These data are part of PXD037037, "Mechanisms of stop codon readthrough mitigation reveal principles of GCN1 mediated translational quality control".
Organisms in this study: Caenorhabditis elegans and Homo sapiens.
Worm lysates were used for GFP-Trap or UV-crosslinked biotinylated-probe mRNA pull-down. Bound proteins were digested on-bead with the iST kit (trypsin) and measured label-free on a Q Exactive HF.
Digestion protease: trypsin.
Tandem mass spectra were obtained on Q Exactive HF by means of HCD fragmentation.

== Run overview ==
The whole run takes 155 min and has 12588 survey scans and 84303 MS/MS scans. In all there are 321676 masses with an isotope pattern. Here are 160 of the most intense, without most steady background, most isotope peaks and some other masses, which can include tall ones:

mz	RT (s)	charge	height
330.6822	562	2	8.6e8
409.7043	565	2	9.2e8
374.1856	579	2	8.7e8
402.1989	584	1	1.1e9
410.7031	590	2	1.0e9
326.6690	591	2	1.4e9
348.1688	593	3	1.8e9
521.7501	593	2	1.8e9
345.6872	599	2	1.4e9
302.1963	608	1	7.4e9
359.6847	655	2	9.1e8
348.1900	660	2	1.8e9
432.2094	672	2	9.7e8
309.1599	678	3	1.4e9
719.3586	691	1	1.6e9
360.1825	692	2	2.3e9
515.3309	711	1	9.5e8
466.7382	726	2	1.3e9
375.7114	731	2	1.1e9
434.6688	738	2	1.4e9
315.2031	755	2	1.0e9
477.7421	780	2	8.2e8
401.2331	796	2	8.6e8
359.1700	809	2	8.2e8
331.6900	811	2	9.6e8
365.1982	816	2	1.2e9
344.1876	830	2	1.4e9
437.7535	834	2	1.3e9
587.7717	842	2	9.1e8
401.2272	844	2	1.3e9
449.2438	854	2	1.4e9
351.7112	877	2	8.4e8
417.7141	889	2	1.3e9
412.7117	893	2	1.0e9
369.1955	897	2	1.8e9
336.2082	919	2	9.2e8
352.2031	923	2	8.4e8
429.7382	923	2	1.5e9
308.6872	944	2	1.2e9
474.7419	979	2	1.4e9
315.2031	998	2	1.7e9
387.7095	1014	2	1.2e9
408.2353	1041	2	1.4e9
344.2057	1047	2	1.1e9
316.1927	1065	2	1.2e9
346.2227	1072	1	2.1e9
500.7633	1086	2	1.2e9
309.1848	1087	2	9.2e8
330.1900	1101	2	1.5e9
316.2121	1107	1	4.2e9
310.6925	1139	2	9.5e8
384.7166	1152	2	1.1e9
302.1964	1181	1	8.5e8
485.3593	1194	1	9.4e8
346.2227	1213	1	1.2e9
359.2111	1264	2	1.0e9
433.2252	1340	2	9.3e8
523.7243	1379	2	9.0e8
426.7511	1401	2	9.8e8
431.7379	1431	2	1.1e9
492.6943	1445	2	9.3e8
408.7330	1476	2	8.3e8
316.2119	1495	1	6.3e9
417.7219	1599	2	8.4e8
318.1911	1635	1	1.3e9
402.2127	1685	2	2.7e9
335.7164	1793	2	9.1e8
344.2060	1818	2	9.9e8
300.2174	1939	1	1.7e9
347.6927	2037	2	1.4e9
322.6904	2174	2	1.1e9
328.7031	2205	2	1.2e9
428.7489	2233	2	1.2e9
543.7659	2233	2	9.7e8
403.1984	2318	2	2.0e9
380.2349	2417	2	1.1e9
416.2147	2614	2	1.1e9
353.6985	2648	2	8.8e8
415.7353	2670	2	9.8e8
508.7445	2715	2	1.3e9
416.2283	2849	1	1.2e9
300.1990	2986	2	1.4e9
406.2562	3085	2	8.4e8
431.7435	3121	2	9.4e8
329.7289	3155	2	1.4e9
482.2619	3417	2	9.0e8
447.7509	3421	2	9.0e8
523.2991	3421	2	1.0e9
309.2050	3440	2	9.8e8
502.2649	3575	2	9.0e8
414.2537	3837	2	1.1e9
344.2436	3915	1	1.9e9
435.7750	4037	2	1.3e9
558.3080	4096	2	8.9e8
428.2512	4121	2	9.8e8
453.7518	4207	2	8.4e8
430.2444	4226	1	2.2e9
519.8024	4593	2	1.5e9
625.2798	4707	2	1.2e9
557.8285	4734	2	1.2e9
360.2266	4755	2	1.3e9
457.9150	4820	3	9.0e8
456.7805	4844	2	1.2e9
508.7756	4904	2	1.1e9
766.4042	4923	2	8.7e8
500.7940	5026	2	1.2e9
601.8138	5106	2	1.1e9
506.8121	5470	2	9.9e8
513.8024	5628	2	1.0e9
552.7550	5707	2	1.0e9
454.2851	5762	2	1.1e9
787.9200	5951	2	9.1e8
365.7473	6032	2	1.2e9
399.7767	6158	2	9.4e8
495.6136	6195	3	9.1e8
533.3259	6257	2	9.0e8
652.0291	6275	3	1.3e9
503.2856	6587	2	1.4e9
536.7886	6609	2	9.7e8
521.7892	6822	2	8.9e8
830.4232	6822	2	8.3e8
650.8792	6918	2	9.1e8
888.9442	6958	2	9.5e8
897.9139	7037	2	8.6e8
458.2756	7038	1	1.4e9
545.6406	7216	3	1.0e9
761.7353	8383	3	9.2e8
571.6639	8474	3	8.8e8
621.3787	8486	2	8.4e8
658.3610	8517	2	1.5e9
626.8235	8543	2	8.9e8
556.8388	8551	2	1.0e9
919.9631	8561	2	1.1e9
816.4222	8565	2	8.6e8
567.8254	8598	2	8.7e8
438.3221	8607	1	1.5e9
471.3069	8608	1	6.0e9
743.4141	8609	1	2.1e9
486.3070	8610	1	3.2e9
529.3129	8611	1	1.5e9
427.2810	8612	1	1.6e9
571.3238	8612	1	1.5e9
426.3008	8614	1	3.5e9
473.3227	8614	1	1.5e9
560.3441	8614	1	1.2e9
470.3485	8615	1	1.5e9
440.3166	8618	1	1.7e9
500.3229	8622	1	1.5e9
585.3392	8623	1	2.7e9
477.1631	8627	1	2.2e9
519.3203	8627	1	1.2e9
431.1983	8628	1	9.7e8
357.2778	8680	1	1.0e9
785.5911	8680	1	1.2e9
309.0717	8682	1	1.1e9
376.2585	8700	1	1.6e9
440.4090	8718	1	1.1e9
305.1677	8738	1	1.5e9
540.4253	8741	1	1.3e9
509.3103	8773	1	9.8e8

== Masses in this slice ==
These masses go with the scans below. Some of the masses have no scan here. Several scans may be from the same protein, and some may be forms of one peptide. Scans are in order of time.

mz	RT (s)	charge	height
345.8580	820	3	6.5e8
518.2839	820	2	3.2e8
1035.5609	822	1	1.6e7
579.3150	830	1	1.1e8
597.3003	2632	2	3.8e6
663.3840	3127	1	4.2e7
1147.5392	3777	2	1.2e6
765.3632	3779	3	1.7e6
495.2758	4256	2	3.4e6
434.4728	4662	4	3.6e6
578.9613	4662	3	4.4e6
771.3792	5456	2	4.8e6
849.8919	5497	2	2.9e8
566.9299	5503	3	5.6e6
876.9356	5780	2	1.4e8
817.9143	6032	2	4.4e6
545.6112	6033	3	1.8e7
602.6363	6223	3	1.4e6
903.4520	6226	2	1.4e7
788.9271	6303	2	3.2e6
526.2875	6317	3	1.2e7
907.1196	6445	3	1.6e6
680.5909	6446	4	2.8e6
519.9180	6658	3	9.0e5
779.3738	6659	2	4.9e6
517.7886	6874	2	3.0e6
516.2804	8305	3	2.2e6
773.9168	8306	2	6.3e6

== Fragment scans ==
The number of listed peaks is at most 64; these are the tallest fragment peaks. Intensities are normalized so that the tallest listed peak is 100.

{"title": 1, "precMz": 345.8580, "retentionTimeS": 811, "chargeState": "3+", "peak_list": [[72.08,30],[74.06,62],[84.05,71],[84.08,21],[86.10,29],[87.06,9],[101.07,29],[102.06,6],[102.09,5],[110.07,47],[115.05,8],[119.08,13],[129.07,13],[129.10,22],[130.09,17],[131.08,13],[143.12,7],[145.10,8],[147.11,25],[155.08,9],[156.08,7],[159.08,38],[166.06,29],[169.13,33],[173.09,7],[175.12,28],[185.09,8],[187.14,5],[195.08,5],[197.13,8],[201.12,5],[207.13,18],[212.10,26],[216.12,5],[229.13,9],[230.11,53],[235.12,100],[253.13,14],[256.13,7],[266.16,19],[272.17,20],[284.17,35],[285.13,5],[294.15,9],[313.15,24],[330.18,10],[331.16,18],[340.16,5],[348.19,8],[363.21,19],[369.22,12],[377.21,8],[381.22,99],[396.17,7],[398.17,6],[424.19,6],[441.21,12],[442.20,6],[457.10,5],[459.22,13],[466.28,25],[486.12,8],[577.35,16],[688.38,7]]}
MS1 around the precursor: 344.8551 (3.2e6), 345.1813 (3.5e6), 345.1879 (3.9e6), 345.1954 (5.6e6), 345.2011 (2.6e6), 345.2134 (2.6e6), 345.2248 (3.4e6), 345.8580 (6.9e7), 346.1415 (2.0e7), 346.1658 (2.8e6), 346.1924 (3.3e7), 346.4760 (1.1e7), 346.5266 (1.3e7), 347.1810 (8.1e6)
Fragment annotation: 72.08 (V immonium), 74.06 (y1++), 84.05 (Q-NH3 immonium), 84.08 (K-NH3 immonium), 101.07 (Q immonium), 110.07 (H immonium), 129.07 (internal GA), 129.10 (y1-H2O+), 130.09 (y1-NH3+), 131.08 (a2+), 145.10 (internal AT-CO), 147.11 (y1+), 155.08 (internal AT-H2O), 159.08 (b2+), 169.13 (internal PV-CO), 173.09 (internal AT), 197.13 (internal PV), 207.13 (internal PH-CO), 212.10 (b3-H2O+), 230.11 (b3+), 235.12 (internal PH), 266.16 (y2-H2O+), 284.17 (y2+), 313.15 (b4-H2O+), 331.16 (b4+), 363.21 (y3-H2O+), 381.22 (y3+), 441.21 (b5-H2O+), 459.22 (b5+), 577.35 (y5+), 688.38 (y6-NH3+)
First choice: TGATQPVPHK
Certainty: near certain, 99%
Also possible: nothing close

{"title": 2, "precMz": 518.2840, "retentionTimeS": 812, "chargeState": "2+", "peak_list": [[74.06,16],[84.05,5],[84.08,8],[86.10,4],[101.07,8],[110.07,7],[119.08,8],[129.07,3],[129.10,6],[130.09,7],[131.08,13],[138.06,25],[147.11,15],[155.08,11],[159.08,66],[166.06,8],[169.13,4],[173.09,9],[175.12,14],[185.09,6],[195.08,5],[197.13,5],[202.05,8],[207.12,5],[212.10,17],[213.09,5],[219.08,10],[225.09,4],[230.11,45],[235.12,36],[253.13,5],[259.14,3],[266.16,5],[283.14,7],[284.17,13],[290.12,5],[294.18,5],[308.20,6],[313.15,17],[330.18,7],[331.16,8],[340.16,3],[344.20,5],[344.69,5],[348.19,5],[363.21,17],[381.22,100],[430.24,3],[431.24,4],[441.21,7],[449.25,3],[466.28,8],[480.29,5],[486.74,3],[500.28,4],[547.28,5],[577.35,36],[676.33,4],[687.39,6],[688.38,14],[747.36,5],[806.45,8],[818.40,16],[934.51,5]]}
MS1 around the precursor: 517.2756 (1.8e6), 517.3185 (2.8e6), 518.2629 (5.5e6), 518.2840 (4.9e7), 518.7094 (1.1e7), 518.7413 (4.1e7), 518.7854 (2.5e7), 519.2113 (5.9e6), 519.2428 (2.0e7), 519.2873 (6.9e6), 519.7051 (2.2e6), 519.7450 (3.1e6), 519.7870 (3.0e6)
The same neutral mass as scan 1, in a different charge state and at about the same time. The peaks in common include scan 1's b2+, b3+, b4+, y1+, y2+, y3+ and y5+.
Fragment annotation: 74.06 (a1+), 84.05 (Q-NH3 immonium), 84.08 (K-NH3 immonium), 101.07 (Q immonium), 110.07 (H immonium), 129.07 (internal GA), 129.10 (y1-H2O+), 130.09 (y1-NH3+), 131.08 (a2+), 147.11 (y1+), 155.08 (internal AT-H2O), 159.08 (b2+), 169.13 (internal PV-CO), 173.09 (internal AT), 197.13 (internal PV), 207.12 (internal PH-CO), 212.10 (b3-H2O+), 230.11 (b3+), 235.12 (internal PH), 266.16 (y2-H2O+), 284.17 (y2+), 313.15 (b4-H2O+), 331.16 (b4+), 344.69 (y6-NH3++), 363.21 (y3-H2O+), 381.22 (y3+), 430.24 (y8-H2O++), 431.24 (internal PVPH), 441.21 (b5-H2O+), 480.29 (y4+), 577.35 (y5+), 688.38 (y6-NH3+), 806.45 (y7+), 934.51 (y9+)
First choice: TGATQPVPHK
Certainty: near certain, 99%
Also possible: nothing close

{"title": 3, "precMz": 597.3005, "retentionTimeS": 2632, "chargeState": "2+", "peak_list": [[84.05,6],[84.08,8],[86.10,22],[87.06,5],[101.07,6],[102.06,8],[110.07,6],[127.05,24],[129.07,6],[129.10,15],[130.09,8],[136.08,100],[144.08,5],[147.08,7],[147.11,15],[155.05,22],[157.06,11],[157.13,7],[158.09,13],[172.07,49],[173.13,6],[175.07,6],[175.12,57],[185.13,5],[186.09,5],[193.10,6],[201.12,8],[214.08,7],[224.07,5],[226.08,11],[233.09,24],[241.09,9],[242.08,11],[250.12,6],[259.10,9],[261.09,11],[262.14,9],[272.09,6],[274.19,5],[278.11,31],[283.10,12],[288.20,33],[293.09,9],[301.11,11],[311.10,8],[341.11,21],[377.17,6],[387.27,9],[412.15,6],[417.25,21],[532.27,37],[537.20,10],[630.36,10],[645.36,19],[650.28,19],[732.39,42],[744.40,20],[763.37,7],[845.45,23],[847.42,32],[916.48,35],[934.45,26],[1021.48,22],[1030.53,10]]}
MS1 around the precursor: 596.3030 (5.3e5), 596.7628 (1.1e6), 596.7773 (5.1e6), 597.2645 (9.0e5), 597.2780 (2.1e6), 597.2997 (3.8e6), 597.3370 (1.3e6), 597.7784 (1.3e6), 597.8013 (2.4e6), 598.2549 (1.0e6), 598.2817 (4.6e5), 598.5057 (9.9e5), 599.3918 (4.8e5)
Fragment annotation: 84.05 (E-H2O immonium), 86.10 (L/I immonium), 87.06 (N immonium), 102.06 (E immonium), 136.08 (Y immonium), 158.09 (y1-NH3+), 175.12 (y1+), 250.12 (a2+), 261.09 (b2-NH3+), 274.19 (y2+), 278.11 (b2+), 387.27 (y3+), 630.36 (y5+), 744.40 (y6+), 845.45 (y7+), 916.48 (y8+), 1030.53 (y9+)
First choice: YNATNNELVR
Certainty: near certain, 99%
Also possible: nothing close
Likely also present: GNSSDSIDEIR (2+, m/z 596.78): 172.07 (b2+), 259.10 (b3+), 288.20 (y2+), 417.25 (y3+), 532.27 (y4+), 645.36 (y5+), 732.39 (y6+), 847.42 (y7+), 934.45 (y8+), 1021.48 (y9+)

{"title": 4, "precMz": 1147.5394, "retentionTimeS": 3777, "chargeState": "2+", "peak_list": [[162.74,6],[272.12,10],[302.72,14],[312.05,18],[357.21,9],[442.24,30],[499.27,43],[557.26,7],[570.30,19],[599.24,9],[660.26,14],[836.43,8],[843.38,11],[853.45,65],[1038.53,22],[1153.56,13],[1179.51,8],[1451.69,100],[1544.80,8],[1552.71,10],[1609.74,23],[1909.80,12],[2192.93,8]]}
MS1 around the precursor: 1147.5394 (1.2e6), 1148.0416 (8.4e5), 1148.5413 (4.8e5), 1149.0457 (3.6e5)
Fragment annotation: 272.12 (b3+), 442.24 (y4+), 499.27 (y5+), 557.26 (b6+), 570.30 (y6+), 599.24 (internal P[Oxidation]GQDGQ), 836.43 (y9-NH3+), 843.38 (b9+), 853.45 (y9+), 1038.53 (y11+), 1153.56 (y12+), 1451.69 (y15+), 1552.71 (y16+), 1609.74 (y17+)
First choice: VGDIGDQGTP[Oxidation]GQDGQP[Oxidation]GLAGPP[Oxidation]GR
Certainty: long shot, 35%
Also possible: nothing close

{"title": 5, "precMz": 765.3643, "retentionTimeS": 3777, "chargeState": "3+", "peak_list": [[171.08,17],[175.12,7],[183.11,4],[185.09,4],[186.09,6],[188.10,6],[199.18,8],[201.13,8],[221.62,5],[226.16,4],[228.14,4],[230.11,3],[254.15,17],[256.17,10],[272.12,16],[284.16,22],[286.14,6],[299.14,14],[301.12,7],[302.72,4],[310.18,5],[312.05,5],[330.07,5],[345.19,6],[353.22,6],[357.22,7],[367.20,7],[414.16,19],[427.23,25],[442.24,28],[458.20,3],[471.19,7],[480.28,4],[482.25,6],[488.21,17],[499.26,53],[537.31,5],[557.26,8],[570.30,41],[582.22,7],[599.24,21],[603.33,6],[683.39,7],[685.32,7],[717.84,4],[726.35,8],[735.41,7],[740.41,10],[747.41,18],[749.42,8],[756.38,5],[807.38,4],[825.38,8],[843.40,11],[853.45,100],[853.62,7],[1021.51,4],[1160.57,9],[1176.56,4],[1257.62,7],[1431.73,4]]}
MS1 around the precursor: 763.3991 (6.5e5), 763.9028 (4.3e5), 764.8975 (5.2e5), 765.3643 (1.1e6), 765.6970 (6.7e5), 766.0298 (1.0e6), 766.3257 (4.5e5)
Fragment annotation: 171.08 (internal P[Oxidation]G), 175.12 (y1+), 186.09 (internal QG), 221.62 (y4++), 272.12 (b3+), 284.16 (internal P[Oxidation]GL), 286.14 (internal GDI), 299.14 (internal P[Oxidation]GQ), 301.12 (internal GDQ), 345.19 (y3+), 367.20 (b4-H2O+), 427.23 (y9++), 442.24 (y4+), 471.19 (internal P[Oxidation]GQDG), 499.26 (y5+), 557.26 (b6+), 570.30 (y6+), 599.24 (internal P[Oxidation]GQDGQ), 683.39 (y7+), 685.32 (b7+), 717.84 (y15-NH3++), 726.35 (y15++), 740.41 (y8+), 825.38 (b9-H2O+), 843.40 (b9+), 853.45 (y9+), 1021.51 (y11-NH3+)
First choice: VGDIGDQGTP[Oxidation]GQDGQP[Oxidation]GLAGPP[Oxidation]GR
Certainty: likely, 70%
Also possible: nothing close

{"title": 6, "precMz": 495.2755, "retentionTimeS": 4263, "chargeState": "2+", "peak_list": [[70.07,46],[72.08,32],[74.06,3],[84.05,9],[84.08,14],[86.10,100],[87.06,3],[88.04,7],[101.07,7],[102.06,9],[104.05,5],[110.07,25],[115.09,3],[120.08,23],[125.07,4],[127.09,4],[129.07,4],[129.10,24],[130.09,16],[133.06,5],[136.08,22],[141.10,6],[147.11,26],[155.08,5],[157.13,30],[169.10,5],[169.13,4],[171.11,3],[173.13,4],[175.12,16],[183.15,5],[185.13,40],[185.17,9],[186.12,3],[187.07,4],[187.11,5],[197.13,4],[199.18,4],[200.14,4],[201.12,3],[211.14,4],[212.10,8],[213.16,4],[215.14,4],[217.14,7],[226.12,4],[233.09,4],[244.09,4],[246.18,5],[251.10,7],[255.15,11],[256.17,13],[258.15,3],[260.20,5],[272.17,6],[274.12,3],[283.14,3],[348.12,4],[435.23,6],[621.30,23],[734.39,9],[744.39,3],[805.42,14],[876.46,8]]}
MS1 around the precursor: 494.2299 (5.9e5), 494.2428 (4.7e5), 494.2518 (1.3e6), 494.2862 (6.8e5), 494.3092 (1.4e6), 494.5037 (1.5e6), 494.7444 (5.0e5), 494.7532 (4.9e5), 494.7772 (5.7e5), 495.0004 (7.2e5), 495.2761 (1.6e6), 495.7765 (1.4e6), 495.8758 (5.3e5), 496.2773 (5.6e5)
Fragment annotation: 70.07 (P immonium), 84.05 (E-H2O immonium), 86.10 (L/I immonium), 102.06 (E immonium), 136.08 (Y immonium), 157.13 (a2+), 171.11 (internal LG), 175.12 (y1+), 185.13 (b2+), 187.07 (internal GE), 255.15 (y2-NH3+), 256.17 (b3+), 272.17 (y2+), 435.23 (y3+), 621.30 (y5+), 734.39 (y6+), 805.42 (y7+), 876.46 (y8+)
First choice: LAALGEYPR
Certainty: near certain, 99%
Also possible: nothing close

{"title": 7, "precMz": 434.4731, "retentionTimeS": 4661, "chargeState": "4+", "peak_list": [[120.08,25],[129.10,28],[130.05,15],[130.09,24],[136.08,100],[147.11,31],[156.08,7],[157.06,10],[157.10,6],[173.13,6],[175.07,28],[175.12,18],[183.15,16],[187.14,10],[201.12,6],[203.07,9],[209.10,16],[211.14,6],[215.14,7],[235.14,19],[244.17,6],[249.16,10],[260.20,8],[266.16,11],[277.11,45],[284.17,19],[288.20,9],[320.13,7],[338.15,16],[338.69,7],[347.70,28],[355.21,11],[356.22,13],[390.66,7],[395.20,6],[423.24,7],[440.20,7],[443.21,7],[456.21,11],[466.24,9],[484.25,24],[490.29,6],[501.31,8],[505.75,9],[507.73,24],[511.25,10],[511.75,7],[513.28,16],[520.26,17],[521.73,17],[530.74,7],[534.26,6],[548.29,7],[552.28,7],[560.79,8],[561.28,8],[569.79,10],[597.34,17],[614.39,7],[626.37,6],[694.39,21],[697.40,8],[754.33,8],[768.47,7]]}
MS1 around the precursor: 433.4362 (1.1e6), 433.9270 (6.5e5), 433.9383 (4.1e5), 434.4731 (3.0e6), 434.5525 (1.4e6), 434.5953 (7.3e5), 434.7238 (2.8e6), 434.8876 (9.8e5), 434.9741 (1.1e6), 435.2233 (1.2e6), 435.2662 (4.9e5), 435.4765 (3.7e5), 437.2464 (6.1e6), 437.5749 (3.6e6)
Fragment annotation: 129.10 (y1-H2O+), 130.09 (y1-NH3+), 147.11 (y1+), 175.07 (a2+), 203.07 (b2+), 266.16 (y2-H2O+), 284.17 (y2+), 338.15 (internal EAH), 338.69 (y6-H2O++), 347.70 (y6++), 355.21 (y3+), 423.24 (internal AHLT), 466.24 (y4-H2O+), 484.25 (y4+), 548.29 (internal PLEAH), 597.34 (y5+), 694.39 (y6+), 754.33 (b7+)
First choice: DSEAHLTISSPLEAHK
Certainty: near certain, 99%
Also possible: nothing close

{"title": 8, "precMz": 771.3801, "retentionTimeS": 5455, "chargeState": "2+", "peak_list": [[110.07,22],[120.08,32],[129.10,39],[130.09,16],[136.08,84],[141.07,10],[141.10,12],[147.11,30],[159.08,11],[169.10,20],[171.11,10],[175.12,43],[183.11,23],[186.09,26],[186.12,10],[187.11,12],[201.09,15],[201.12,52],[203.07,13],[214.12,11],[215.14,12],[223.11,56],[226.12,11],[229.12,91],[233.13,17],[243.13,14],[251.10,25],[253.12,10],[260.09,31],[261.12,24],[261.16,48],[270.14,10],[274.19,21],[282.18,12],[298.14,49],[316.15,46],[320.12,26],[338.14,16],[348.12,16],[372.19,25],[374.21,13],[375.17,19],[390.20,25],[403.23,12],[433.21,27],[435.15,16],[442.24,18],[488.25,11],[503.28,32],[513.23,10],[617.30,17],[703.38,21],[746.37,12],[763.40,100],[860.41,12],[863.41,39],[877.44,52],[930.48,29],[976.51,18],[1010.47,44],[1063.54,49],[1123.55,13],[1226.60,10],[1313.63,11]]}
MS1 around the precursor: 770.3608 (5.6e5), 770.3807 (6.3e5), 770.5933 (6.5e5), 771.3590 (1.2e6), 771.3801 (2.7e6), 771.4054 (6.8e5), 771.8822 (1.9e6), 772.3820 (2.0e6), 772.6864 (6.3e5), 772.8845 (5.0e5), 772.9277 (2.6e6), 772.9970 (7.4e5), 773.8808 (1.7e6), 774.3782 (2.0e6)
Fragment annotation: 129.10 (y1-H2O+), 130.09 (y1-NH3+), 136.08 (Y immonium), 147.11 (y1+), 169.10 (internal SV-H2O), 186.12 (internal VN-CO), 187.11 (internal SV), 201.12 (a2+), 203.07 (internal DS), 214.12 (internal VN), 215.14 (internal LE-CO), 223.11 (internal SY-CO), 229.12 (b2+), 233.13 (internal PY-CO), 243.13 (internal LE), 251.10 (internal SY), 261.12 (internal PY), 261.16 (y2+), 298.14 (b3-H2O+), 316.15 (b3+), 320.12 (internal SYS-H2O), 338.14 (internal SYS), 372.19 (y3-H2O+), 374.21 (internal PYL), 375.17 (internal NPY), 390.20 (y3+), 488.25 (internal NPYL), 503.28 (y4+), 617.30 (internal PYLEN), 746.37 (y6-NH3+), 763.40 (y6+), 860.41 (y7-NH3+), 877.44 (y7+), 976.51 (y8+), 1063.54 (y9+), 1226.60 (y10+), 1313.63 (y11+)
First choice: LDSYSVNPYLENK
Certainty: near certain, 99%
Also possible: nothing close

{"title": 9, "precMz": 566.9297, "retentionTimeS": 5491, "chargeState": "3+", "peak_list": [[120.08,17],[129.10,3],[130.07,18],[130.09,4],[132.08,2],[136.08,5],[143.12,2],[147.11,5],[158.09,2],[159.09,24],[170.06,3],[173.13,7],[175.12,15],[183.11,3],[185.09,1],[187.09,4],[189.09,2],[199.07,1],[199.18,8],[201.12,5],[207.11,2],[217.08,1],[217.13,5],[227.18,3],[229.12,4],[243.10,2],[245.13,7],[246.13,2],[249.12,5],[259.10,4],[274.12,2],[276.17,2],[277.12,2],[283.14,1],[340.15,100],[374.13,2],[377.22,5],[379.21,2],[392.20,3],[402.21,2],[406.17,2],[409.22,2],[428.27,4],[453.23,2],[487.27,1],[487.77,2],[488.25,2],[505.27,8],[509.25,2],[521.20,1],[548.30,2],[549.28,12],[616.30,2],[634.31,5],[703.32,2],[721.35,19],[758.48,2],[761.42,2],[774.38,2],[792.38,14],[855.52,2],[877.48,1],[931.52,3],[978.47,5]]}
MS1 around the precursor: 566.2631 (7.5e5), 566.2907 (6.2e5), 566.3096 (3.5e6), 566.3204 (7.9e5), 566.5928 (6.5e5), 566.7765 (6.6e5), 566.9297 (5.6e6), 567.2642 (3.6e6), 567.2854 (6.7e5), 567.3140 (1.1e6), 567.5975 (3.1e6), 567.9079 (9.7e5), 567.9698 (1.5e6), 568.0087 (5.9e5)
Fragment annotation: 120.08 (F immonium), 158.09 (y1-NH3+), 159.09 (W immonium), 175.12 (y1+), 201.12 (a2+), 229.12 (b2+), 259.10 (internal SGN), 276.17 (y2+), 374.13 (internal DSGN), 377.22 (y3+), 406.17 (internal SGNF), 487.27 (y4-H2O+), 488.25 (y4-NH3+), 505.27 (y4+), 616.30 (y5-H2O+), 721.35 (y6+), 774.38 (y7-H2O+), 792.38 (y7+), 978.47 (y8+)
First choice: LDSGNFSWASEQTTR
Certainty: near certain, 99%
Also possible: nothing close

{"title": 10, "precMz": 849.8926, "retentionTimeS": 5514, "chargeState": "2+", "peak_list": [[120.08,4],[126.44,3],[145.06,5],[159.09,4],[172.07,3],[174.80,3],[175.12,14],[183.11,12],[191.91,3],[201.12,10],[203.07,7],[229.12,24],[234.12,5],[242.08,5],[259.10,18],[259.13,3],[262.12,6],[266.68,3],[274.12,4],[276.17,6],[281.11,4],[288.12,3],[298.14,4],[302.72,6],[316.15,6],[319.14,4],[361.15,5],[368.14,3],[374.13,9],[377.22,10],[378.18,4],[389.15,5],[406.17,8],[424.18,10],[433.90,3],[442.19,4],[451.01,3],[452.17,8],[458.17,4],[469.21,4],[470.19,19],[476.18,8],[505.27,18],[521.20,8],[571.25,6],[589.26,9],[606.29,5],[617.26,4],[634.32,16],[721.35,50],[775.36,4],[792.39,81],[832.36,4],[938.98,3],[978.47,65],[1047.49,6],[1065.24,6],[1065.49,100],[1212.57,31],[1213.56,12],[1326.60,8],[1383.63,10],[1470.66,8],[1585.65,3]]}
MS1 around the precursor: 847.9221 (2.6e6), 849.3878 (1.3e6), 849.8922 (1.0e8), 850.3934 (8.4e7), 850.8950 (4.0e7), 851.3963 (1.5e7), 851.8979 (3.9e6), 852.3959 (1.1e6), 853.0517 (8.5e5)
The same neutral mass as scan 9, in a different charge state and at about the same time. Recurring here: scan 9's b2+, y1+, y2+, y3+, y4+, y6+, y7+ and y8+.
Fragment annotation: 120.08 (F immonium), 145.06 (internal SG), 159.09 (W immonium), 172.07 (internal GN), 175.12 (y1+), 201.12 (a2+), 203.07 (internal DS), 229.12 (b2+), 234.12 (internal NF-CO), 259.10 (internal SGN), 262.12 (internal NF), 274.12 (internal SW), 276.17 (y2+), 288.12 (internal ASE), 298.14 (b3-H2O+), 316.15 (b3+), 374.13 (internal DSGN), 377.22 (y3+), 406.17 (internal SGNF), 469.21 (b5-H2O+), 470.19 (b5-NH3+), 505.27 (y4+), 634.32 (y5+), 721.35 (y6+), 775.36 (y7-NH3+), 792.39 (y7+), 978.47 (y8+), 1047.49 (y9-H2O+), 1065.49 (y9+), 1212.57 (y10+), 1326.60 (y11+), 1383.63 (y12+), 1470.66 (y13+)
First choice: LDSGNFSWASEQTTR
Certainty: near certain, 99%
Also possible: nothing close

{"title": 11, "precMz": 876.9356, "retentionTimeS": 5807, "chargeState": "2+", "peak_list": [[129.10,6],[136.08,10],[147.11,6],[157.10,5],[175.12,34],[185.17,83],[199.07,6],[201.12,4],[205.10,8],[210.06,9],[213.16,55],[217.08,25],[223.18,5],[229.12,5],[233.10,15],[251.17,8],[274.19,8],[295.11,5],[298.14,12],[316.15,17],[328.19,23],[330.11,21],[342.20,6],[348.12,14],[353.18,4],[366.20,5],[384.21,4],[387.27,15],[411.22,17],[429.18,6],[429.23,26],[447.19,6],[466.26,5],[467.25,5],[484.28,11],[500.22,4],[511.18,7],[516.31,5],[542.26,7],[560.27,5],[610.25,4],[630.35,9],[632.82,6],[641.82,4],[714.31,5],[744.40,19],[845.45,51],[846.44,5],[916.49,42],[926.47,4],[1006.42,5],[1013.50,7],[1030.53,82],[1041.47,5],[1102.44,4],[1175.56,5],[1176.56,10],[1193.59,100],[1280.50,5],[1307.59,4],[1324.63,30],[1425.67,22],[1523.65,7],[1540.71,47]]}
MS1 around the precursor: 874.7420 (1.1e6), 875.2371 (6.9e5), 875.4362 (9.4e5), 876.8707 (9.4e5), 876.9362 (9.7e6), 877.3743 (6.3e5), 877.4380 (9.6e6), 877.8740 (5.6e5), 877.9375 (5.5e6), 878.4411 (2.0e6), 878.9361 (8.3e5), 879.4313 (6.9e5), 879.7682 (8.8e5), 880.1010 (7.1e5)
Against scan 3, this peptide measures about 559.27 Da heavier. Recurring here: scan 3's y1+, y2+, y3+, y5+, y6+, y7+, y8+ and y9+.
Fragment annotation: 136.08 (Y immonium), 175.12 (y1+), 185.17 (a2+), 199.07 (internal DT-H2O), 205.10 (internal TM-CO), 213.16 (b2+), 217.08 (internal DT), 233.10 (internal TM), 274.19 (y2+), 295.11 (internal MY), 298.14 (internal VDT-H2O), 316.15 (internal VDT), 328.19 (b3+), 330.11 (internal DTM-H2O), 342.20 (internal ELV), 348.12 (internal DTM), 387.27 (y3+), 411.22 (b4-H2O+), 429.23 (b4+), 447.19 (internal VDTM), 511.18 (internal DTMY), 516.31 (y4+), 542.26 (b5-H2O+), 560.27 (b5+), 630.35 (y5+), 744.40 (y6+), 845.45 (y7+), 916.49 (y8+), 1013.50 (y9-NH3+), 1030.53 (y9+), 1175.56 (y10-H2O+), 1176.56 (y10-NH3+), 1193.59 (y10+), 1307.59 (y11-NH3+), 1324.63 (y11+), 1425.67 (y12+), 1540.71 (y13+)
First choice: IVDTMYNATNNELVR
Certainty: near certain, 99%
Also possible: nothing close

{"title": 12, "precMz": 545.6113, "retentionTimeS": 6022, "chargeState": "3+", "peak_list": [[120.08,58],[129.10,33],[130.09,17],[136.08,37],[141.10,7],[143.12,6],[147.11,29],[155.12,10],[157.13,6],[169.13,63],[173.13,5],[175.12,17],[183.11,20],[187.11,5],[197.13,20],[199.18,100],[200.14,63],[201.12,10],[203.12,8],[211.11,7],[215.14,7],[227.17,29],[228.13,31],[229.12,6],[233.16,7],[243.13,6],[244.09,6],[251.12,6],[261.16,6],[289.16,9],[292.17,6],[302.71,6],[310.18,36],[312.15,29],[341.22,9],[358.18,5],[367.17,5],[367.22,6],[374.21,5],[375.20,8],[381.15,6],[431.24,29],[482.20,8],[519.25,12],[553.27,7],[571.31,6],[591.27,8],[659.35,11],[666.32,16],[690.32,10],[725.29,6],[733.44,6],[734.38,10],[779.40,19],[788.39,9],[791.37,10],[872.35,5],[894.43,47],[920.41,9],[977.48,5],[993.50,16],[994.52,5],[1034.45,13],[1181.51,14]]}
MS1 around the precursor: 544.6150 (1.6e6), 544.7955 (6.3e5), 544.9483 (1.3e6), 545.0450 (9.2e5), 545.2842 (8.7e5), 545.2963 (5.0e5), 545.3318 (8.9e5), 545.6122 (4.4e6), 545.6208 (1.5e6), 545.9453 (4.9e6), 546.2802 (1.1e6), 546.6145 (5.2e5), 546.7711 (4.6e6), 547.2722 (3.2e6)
Fragment annotation: 120.08 (F immonium), 129.10 (y1-H2O+), 130.09 (y1-NH3+), 136.08 (Y immonium), 147.11 (y1+), 199.18 (a2+), 227.17 (b2+), 292.17 (y2-H2O+), 310.18 (y2+), 341.22 (b3+), 367.17 (internal THQ), 375.20 (internal NLF), 381.15 (internal HQD), 482.20 (internal NETH), 553.27 (y4+), 591.27 (y9++), 690.32 (y5+), 791.37 (y6+), 920.41 (y7+), 1034.45 (y8+), 1181.51 (y9+)
First choice: LINLFNETHQDYK
Certainty: near certain, 99%
Also possible: nothing close

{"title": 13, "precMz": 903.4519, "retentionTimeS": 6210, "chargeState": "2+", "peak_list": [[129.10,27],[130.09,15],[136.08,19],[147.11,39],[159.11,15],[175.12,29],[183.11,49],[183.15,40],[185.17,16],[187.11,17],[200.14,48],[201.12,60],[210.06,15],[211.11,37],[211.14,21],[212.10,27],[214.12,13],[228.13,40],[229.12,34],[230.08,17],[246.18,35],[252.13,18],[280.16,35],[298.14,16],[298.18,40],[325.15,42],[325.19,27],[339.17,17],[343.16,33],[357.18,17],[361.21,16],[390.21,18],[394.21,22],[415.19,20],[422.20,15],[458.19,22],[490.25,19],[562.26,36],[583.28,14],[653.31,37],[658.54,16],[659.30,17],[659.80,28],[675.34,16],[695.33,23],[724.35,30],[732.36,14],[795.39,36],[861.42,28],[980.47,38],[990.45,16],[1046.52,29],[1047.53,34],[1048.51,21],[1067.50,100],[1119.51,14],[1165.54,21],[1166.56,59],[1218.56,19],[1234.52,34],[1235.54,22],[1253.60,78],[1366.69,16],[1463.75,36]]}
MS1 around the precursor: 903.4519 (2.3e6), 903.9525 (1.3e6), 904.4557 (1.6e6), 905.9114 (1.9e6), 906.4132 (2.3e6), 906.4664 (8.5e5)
Fragment annotation: 129.10 (y1-H2O+), 130.09 (y1-NH3+), 136.08 (Y immonium), 147.11 (y1+), 159.11 (internal SV-CO), 183.15 (internal PL-CO), 187.11 (internal SV), 201.12 (a2+), 211.11 (b2-H2O+), 211.14 (internal PL), 212.10 (internal NP), 214.12 (internal VN), 229.12 (b2+), 246.18 (y2+), 280.16 (internal PLS-H2O), 298.18 (internal PLS), 325.15 (b3-H2O+), 325.19 (internal NPL), 343.16 (b3+), 361.21 (y3+), 422.20 (b4-H2O+), 490.25 (y4+), 653.31 (y5+), 675.34 (y13-NH3++), 724.35 (y6+), 732.36 (y14++), 795.39 (y7+), 980.47 (y9+), 1067.50 (y10+), 1166.56 (y11+), 1253.60 (y12+), 1366.69 (y13+), 1463.75 (y14+)
First choice: EVNPLSVSGQAAYEDVK
Certainty: near certain, 99%
Also possible: nothing close

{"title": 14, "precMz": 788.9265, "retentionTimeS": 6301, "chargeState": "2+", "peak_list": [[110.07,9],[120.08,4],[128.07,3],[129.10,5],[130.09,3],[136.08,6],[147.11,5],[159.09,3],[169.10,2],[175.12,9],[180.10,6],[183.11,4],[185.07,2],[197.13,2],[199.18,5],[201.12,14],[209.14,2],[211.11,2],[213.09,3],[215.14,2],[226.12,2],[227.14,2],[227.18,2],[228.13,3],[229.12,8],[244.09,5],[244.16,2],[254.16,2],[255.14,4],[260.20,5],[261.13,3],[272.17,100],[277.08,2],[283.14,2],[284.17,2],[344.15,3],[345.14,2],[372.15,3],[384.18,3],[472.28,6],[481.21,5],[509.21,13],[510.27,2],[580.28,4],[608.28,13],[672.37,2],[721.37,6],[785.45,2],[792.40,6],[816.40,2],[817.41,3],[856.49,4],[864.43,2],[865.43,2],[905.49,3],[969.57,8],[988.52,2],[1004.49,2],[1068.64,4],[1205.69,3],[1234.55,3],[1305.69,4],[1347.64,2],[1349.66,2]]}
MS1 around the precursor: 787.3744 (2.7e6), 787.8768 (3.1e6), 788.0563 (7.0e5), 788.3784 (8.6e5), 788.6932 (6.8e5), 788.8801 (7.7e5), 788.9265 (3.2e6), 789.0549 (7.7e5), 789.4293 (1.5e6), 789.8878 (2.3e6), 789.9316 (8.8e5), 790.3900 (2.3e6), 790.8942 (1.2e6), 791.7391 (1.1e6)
Fragment annotation: 110.07 (H immonium), 175.12 (y1+), 197.13 (internal LT-H2O), 213.09 (internal DP), 215.14 (internal LT), 244.09 (b2+), 254.16 (y2-H2O+), 255.14 (y2-NH3+), 272.17 (y2+), 372.15 (b3+), 481.21 (a4+), 509.21 (b4+), 580.28 (a5+), 608.28 (b5+), 672.37 (y6+), 721.37 (b6+), 785.45 (y7+), 792.40 (b7+), 856.49 (y8+), 905.49 (b8+), 969.57 (y9+), 988.52 (b9-H2O+), 1068.64 (y10+), 1205.69 (y11+), 1305.69 (b12+)
First choice: DQQHVLALTIADPR
Certainty: near certain, 99%
Also possible: nothing close

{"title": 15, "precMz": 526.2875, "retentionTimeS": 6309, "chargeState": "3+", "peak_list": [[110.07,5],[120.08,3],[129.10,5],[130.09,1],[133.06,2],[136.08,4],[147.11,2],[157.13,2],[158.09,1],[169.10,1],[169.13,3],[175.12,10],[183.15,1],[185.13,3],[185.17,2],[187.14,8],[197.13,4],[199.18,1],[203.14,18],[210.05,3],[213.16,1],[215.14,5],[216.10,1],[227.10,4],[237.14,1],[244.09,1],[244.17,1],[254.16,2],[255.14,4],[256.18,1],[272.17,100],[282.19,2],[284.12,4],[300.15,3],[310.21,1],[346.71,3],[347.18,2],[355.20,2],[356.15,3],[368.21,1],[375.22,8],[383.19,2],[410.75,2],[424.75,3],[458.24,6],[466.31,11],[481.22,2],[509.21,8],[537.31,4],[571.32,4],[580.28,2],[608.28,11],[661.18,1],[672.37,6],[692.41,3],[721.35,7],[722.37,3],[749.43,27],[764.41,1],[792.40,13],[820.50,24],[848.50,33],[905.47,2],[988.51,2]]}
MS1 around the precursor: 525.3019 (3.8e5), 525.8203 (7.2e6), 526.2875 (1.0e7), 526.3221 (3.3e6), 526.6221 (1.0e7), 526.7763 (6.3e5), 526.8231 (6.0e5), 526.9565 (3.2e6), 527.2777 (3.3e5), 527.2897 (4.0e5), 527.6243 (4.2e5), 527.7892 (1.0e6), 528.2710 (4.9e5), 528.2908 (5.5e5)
The same neutral mass as scan 14, at another charge and at about the same time. Recurring here: scan 14's b4+, b5+, b6+, b7+, b8+, y1+, y2+ and y6+.
Fragment annotation: 110.07 (H immonium), 157.13 (internal LA-CO), 158.09 (y1-NH3+), 175.12 (y1+), 185.13 (internal LA), 185.17 (internal VL-CO), 187.14 (internal LT-CO), 197.13 (internal LT-H2O), 213.16 (internal VL), 215.14 (internal LT), 216.10 (a2+), 237.14 (internal HV), 244.09 (b2+), 254.16 (y2-H2O+), 255.14 (y2-NH3+), 272.17 (y2+), 284.12 (internal ADP), 300.15 (internal IAD), 458.24 (y4+), 481.22 (a4+), 509.21 (b4+), 571.32 (y5+), 580.28 (a5+), 608.28 (b5+), 672.37 (y6+), 721.35 (b6+), 764.41 (a7+), 792.40 (b7+), 905.47 (b8+), 988.51 (b9-H2O+)
First choice: DQQHVLALTIADPR
Certainty: near certain, 99%
Also possible: nothing close

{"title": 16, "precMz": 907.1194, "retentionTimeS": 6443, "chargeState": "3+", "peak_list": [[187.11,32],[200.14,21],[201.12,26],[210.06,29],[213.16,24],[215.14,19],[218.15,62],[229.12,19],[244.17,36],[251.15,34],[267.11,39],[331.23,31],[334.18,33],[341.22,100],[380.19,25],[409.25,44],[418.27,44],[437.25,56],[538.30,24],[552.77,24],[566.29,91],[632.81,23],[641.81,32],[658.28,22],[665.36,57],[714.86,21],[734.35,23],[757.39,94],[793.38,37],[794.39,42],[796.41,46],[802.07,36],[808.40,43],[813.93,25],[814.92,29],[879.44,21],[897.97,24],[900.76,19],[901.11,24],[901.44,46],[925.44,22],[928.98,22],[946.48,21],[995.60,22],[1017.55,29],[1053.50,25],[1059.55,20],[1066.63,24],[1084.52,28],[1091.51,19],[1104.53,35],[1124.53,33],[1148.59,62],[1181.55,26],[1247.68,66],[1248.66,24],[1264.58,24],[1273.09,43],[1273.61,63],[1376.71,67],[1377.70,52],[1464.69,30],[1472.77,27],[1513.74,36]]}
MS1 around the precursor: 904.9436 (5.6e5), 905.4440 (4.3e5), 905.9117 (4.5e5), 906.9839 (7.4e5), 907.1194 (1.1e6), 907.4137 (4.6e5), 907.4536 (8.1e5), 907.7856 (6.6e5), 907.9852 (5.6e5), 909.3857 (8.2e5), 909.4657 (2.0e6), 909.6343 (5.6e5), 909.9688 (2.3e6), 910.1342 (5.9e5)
Fragment annotation: 201.12 (b2+), 552.77 (y10++), 714.86 (y13++), 734.35 (b6+), 802.07 (y21+++), 808.40 (b14++), 814.92 (y15++), 879.44 (y16++), 901.11 (precursor-H2O+++), 901.44 (precursor-NH3+++), 928.98 (y17++), 1084.52 (b20++), 1091.51 (b9+), 1104.53 (y10+), 1124.53 (y20++), 1264.58 (b23-NH3++), 1273.09 (b23++), 1273.61 (b11-H2O+)
First choice: VTDRFDEVELSPARPPSAAEYVDR
Certainty: very likely, 90%
Also possible: nothing close

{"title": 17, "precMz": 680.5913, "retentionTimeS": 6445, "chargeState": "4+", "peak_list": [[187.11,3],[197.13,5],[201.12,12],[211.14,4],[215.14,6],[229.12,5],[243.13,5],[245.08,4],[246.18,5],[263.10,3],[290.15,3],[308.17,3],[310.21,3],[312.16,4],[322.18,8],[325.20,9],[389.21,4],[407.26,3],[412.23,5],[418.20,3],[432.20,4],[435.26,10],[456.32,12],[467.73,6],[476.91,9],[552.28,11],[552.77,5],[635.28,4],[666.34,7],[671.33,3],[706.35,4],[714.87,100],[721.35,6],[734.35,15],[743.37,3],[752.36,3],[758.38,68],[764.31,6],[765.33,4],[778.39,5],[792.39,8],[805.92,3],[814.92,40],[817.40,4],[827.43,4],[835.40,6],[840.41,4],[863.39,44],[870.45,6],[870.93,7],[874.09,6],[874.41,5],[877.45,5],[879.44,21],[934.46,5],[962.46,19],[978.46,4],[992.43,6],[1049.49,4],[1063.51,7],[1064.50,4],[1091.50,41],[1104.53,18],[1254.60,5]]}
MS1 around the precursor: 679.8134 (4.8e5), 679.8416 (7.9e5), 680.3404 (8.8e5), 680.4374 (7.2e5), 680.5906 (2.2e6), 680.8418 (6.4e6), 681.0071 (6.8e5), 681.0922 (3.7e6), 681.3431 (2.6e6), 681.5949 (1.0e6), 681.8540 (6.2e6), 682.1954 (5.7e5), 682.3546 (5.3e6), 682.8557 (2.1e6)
The same neutral mass as scan 16, at another charge and at about the same time. The peaks in common include that scan's b2+, b6+, b9+, y10+, y10++, y13++, y15++ and y16++.
Fragment annotation: 201.12 (b2+), 215.14 (internal EL-CO), 229.12 (internal EV), 243.13 (internal EL), 245.08 (internal DE), 263.10 (internal FD), 290.15 (y2+), 325.20 (internal PAR), 389.21 (y3+), 412.23 (internal SPAR), 432.20 (b7++), 476.91 (y13+++), 552.28 (y4+), 552.77 (y10++), 666.34 (y12++), 706.35 (y13-NH3++), 714.87 (y13++), 721.35 (b13-H2O++), 734.35 (b6+), 752.36 (y6+), 758.38 (y14++), 805.92 (y15-H2O++), 814.92 (y15++), 835.40 (a7+), 840.41 (y22+++), 863.39 (b7+), 870.45 (y16-H2O++), 870.93 (y16-NH3++), 874.09 (y23+++), 879.44 (y16++), 934.46 (a8+), 962.46 (b8+), 1091.50 (b9+), 1104.53 (y10+)
First choice: VTDRFDEVELSPARPPSAAEYVDR
Certainty: near certain, 99%
Also possible: nothing close

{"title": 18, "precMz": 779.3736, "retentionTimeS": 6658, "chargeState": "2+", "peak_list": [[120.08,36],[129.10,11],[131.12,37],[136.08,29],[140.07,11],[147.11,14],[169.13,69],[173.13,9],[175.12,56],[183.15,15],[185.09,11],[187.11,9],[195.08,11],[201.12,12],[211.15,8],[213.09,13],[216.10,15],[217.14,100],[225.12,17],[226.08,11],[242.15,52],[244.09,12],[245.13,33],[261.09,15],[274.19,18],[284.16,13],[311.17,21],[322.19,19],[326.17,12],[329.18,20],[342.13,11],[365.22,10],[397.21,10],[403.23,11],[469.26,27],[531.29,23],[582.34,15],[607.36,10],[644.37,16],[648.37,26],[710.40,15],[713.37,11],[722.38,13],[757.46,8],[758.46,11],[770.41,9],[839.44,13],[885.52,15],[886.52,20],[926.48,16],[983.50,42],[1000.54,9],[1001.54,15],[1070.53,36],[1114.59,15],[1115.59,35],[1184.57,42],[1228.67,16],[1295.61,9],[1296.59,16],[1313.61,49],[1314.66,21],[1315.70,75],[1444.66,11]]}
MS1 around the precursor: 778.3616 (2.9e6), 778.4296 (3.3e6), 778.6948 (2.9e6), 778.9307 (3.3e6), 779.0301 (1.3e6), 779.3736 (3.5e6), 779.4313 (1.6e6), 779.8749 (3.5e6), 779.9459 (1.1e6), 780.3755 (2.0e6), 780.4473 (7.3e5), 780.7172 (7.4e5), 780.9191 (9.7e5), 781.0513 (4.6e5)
Fragment annotation: 120.08 (F immonium), 175.12 (y1+), 217.14 (a2+), 245.13 (b2+), 322.19 (y2+), 469.26 (y3+), 582.34 (y4+), 710.40 (y5+), 839.44 (y6+), 926.48 (y7+), 983.50 (y8+), 1070.53 (y9+), 1184.57 (y10+), 1295.61 (y11-H2O+), 1296.59 (y11-NH3+), 1313.61 (y11+), 1444.66 (y12+)
First choice: IMENSGSEQLFFR
Certainty: near certain, 99%
Also possible: nothing close
Likely also present: IQSLNDQLIQEVR (2+, m/z 778.43): 242.15 (b2+), 274.19 (y2+), 329.18 (b3+), 403.23 (y3+), 531.29 (y4+), 644.37 (y5+), 885.52 (y7+), 1000.54 (y8+), 1114.59 (y9+)

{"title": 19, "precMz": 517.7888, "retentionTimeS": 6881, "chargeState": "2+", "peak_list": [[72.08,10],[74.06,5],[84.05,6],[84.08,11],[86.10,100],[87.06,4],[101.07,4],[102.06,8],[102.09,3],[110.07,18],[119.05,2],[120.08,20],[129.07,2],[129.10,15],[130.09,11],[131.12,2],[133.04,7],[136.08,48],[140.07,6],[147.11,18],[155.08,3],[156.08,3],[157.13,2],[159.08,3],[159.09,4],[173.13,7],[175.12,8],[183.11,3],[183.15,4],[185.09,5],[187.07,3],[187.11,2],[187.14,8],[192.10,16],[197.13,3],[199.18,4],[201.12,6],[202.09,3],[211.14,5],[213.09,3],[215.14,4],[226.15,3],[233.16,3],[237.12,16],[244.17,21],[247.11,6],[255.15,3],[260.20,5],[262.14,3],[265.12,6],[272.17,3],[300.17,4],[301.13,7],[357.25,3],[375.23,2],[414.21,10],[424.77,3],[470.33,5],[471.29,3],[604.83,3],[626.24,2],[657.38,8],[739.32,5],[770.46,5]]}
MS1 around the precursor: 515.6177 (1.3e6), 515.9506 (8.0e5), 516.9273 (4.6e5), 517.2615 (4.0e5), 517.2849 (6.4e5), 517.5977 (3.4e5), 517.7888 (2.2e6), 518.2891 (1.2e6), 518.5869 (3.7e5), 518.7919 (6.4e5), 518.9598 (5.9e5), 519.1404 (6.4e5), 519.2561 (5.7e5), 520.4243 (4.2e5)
Fragment annotation: 74.06 (T immonium), 84.08 (K-NH3 immonium), 86.10 (L/I immonium), 87.06 (N immonium), 129.10 (y1-H2O+), 130.09 (y1-NH3+), 136.08 (Y immonium), 147.11 (y1+), 159.09 (W immonium), 183.15 (internal LP-CO), 187.14 (internal TI-CO), 197.13 (internal TI-H2O), 211.14 (internal LP), 215.14 (internal TI), 226.15 (y2-H2O+), 237.12 (a2+), 244.17 (y2+), 247.11 (b2-H2O+), 265.12 (b2+), 272.17 (internal IW-CO), 300.17 (internal IW), 301.13 (internal WN), 357.25 (y3+), 414.21 (internal IWN), 657.38 (y5+), 770.46 (y6+)
First choice: YTIWNLPK
Certainty: near certain, 99%
Also possible: nothing close

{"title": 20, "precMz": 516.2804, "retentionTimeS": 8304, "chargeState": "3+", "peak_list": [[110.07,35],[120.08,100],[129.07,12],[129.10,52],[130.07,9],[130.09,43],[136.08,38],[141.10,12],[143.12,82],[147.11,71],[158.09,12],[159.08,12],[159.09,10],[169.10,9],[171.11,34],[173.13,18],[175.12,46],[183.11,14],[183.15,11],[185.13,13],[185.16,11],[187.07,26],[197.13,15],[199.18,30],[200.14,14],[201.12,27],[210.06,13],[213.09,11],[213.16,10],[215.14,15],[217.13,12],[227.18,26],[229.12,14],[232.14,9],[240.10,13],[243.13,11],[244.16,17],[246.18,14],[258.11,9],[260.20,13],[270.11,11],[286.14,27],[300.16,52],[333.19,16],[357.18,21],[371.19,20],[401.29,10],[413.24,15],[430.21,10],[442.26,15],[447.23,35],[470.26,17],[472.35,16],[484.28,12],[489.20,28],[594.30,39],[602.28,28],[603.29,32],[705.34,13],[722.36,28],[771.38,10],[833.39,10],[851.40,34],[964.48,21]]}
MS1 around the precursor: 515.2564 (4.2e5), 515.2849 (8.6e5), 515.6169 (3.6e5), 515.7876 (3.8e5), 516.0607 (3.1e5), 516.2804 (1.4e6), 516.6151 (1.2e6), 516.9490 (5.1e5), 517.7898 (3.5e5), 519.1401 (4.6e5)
Fragment annotation: 120.08 (F immonium), 143.12 (a2+), 158.09 (y1-NH3+), 171.11 (b2+), 175.12 (y1+), 232.14 (y2+), 286.14 (b3+), 300.16 (internal DAL), 333.19 (y3+), 357.18 (b4+), 371.19 (internal IEQ), 413.24 (internal DALL), 430.21 (y4-NH3+), 447.23 (y4+), 470.26 (b5+), 484.28 (internal LIEQ), 594.30 (y5+), 705.34 (y6-NH3+), 722.36 (y6+), 833.39 (y7-H2O+), 851.40 (y7+), 964.48 (y8+)
First choice: AVDALLIEQFNTGR
Certainty: near certain, 99%
Also possible: nothing close

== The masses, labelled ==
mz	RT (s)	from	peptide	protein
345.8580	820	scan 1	TGATQPVPHK	rps-8
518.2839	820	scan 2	TGATQPVPHK	rps-8
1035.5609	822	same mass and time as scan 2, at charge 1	TGATQPVPHK	rps-8
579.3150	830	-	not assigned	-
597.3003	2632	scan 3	YNATNNELVR	rps-8
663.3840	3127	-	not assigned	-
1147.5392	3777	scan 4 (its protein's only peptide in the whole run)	VGDIGDQGTP[Oxidation]GQDGQP[Oxidation]GLAGPP[Oxidation]GR (only a guess)	dpy-5, if the peptide is right (rests on one peptide)
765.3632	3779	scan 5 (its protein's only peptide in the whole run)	VGDIGDQGTP[Oxidation]GQDGQP[Oxidation]GLAGPP[Oxidation]GR (uncertain)	dpy-5, if the peptide is right (rests on one peptide)
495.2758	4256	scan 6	LAALGEYPR	PLCXc domain-containing protein (Q20177)
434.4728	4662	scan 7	DSEAHLTISSPLEAHK	teg-4
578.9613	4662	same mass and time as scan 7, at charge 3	DSEAHLTISSPLEAHK	teg-4
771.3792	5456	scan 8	LDSYSVNPYLENK	PLCXc domain-containing protein (Q20177)
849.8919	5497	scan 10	LDSGNFSWASEQTTR	rps-8
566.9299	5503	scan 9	LDSGNFSWASEQTTR	rps-8
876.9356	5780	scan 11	IVDTMYNATNNELVR	rps-8
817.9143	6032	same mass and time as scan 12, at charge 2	LINLFNETHQDYK	syx-2
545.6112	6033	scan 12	LINLFNETHQDYK	syx-2
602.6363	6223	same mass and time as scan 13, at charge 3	EVNPLSVSGQAAYEDVK	syx-2
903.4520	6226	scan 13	EVNPLSVSGQAAYEDVK	syx-2
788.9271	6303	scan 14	DQQHVLALTIADPR	syx-2
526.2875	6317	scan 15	DQQHVLALTIADPR	syx-2
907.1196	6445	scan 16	VTDRFDEVELSPARPPSAAEYVDR	syx-2
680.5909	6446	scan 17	VTDRFDEVELSPARPPSAAEYVDR	syx-2
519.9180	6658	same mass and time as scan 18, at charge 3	IMENSGSEQLFFR	syx-2
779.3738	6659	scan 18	IMENSGSEQLFFR	syx-2
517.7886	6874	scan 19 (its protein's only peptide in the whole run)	YTIWNLPK	F42A8.1 (rests on one peptide)
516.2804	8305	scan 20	AVDALLIEQFNTGR	rps-8
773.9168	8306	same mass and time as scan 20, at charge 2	AVDALLIEQFNTGR	rps-8

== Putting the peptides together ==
- Scans 1, 2, 3, 9, 10, 11 and 20: 5 peptides of Small ribosomal subunit protein eS8 (rps-8, P48156). These scans cover residues 14-23, 60-74, 78-92 and 157-170 of its 208 residues.
- Scans 6 and 8: 2 peptides of PLCXc domain-containing protein (CELE_F38E9.1, Q20177). These scans cover residues 326-338 and 490-498 of its 569 residues.
- Scans 12, 13, 14, 15, 16, 17 and 18: 5 peptides of Putative syntaxin-2 (syx-2, Q20574). These scans cover residues 12-35, 57-70, 130-142 and 168-197 of its 299 residues.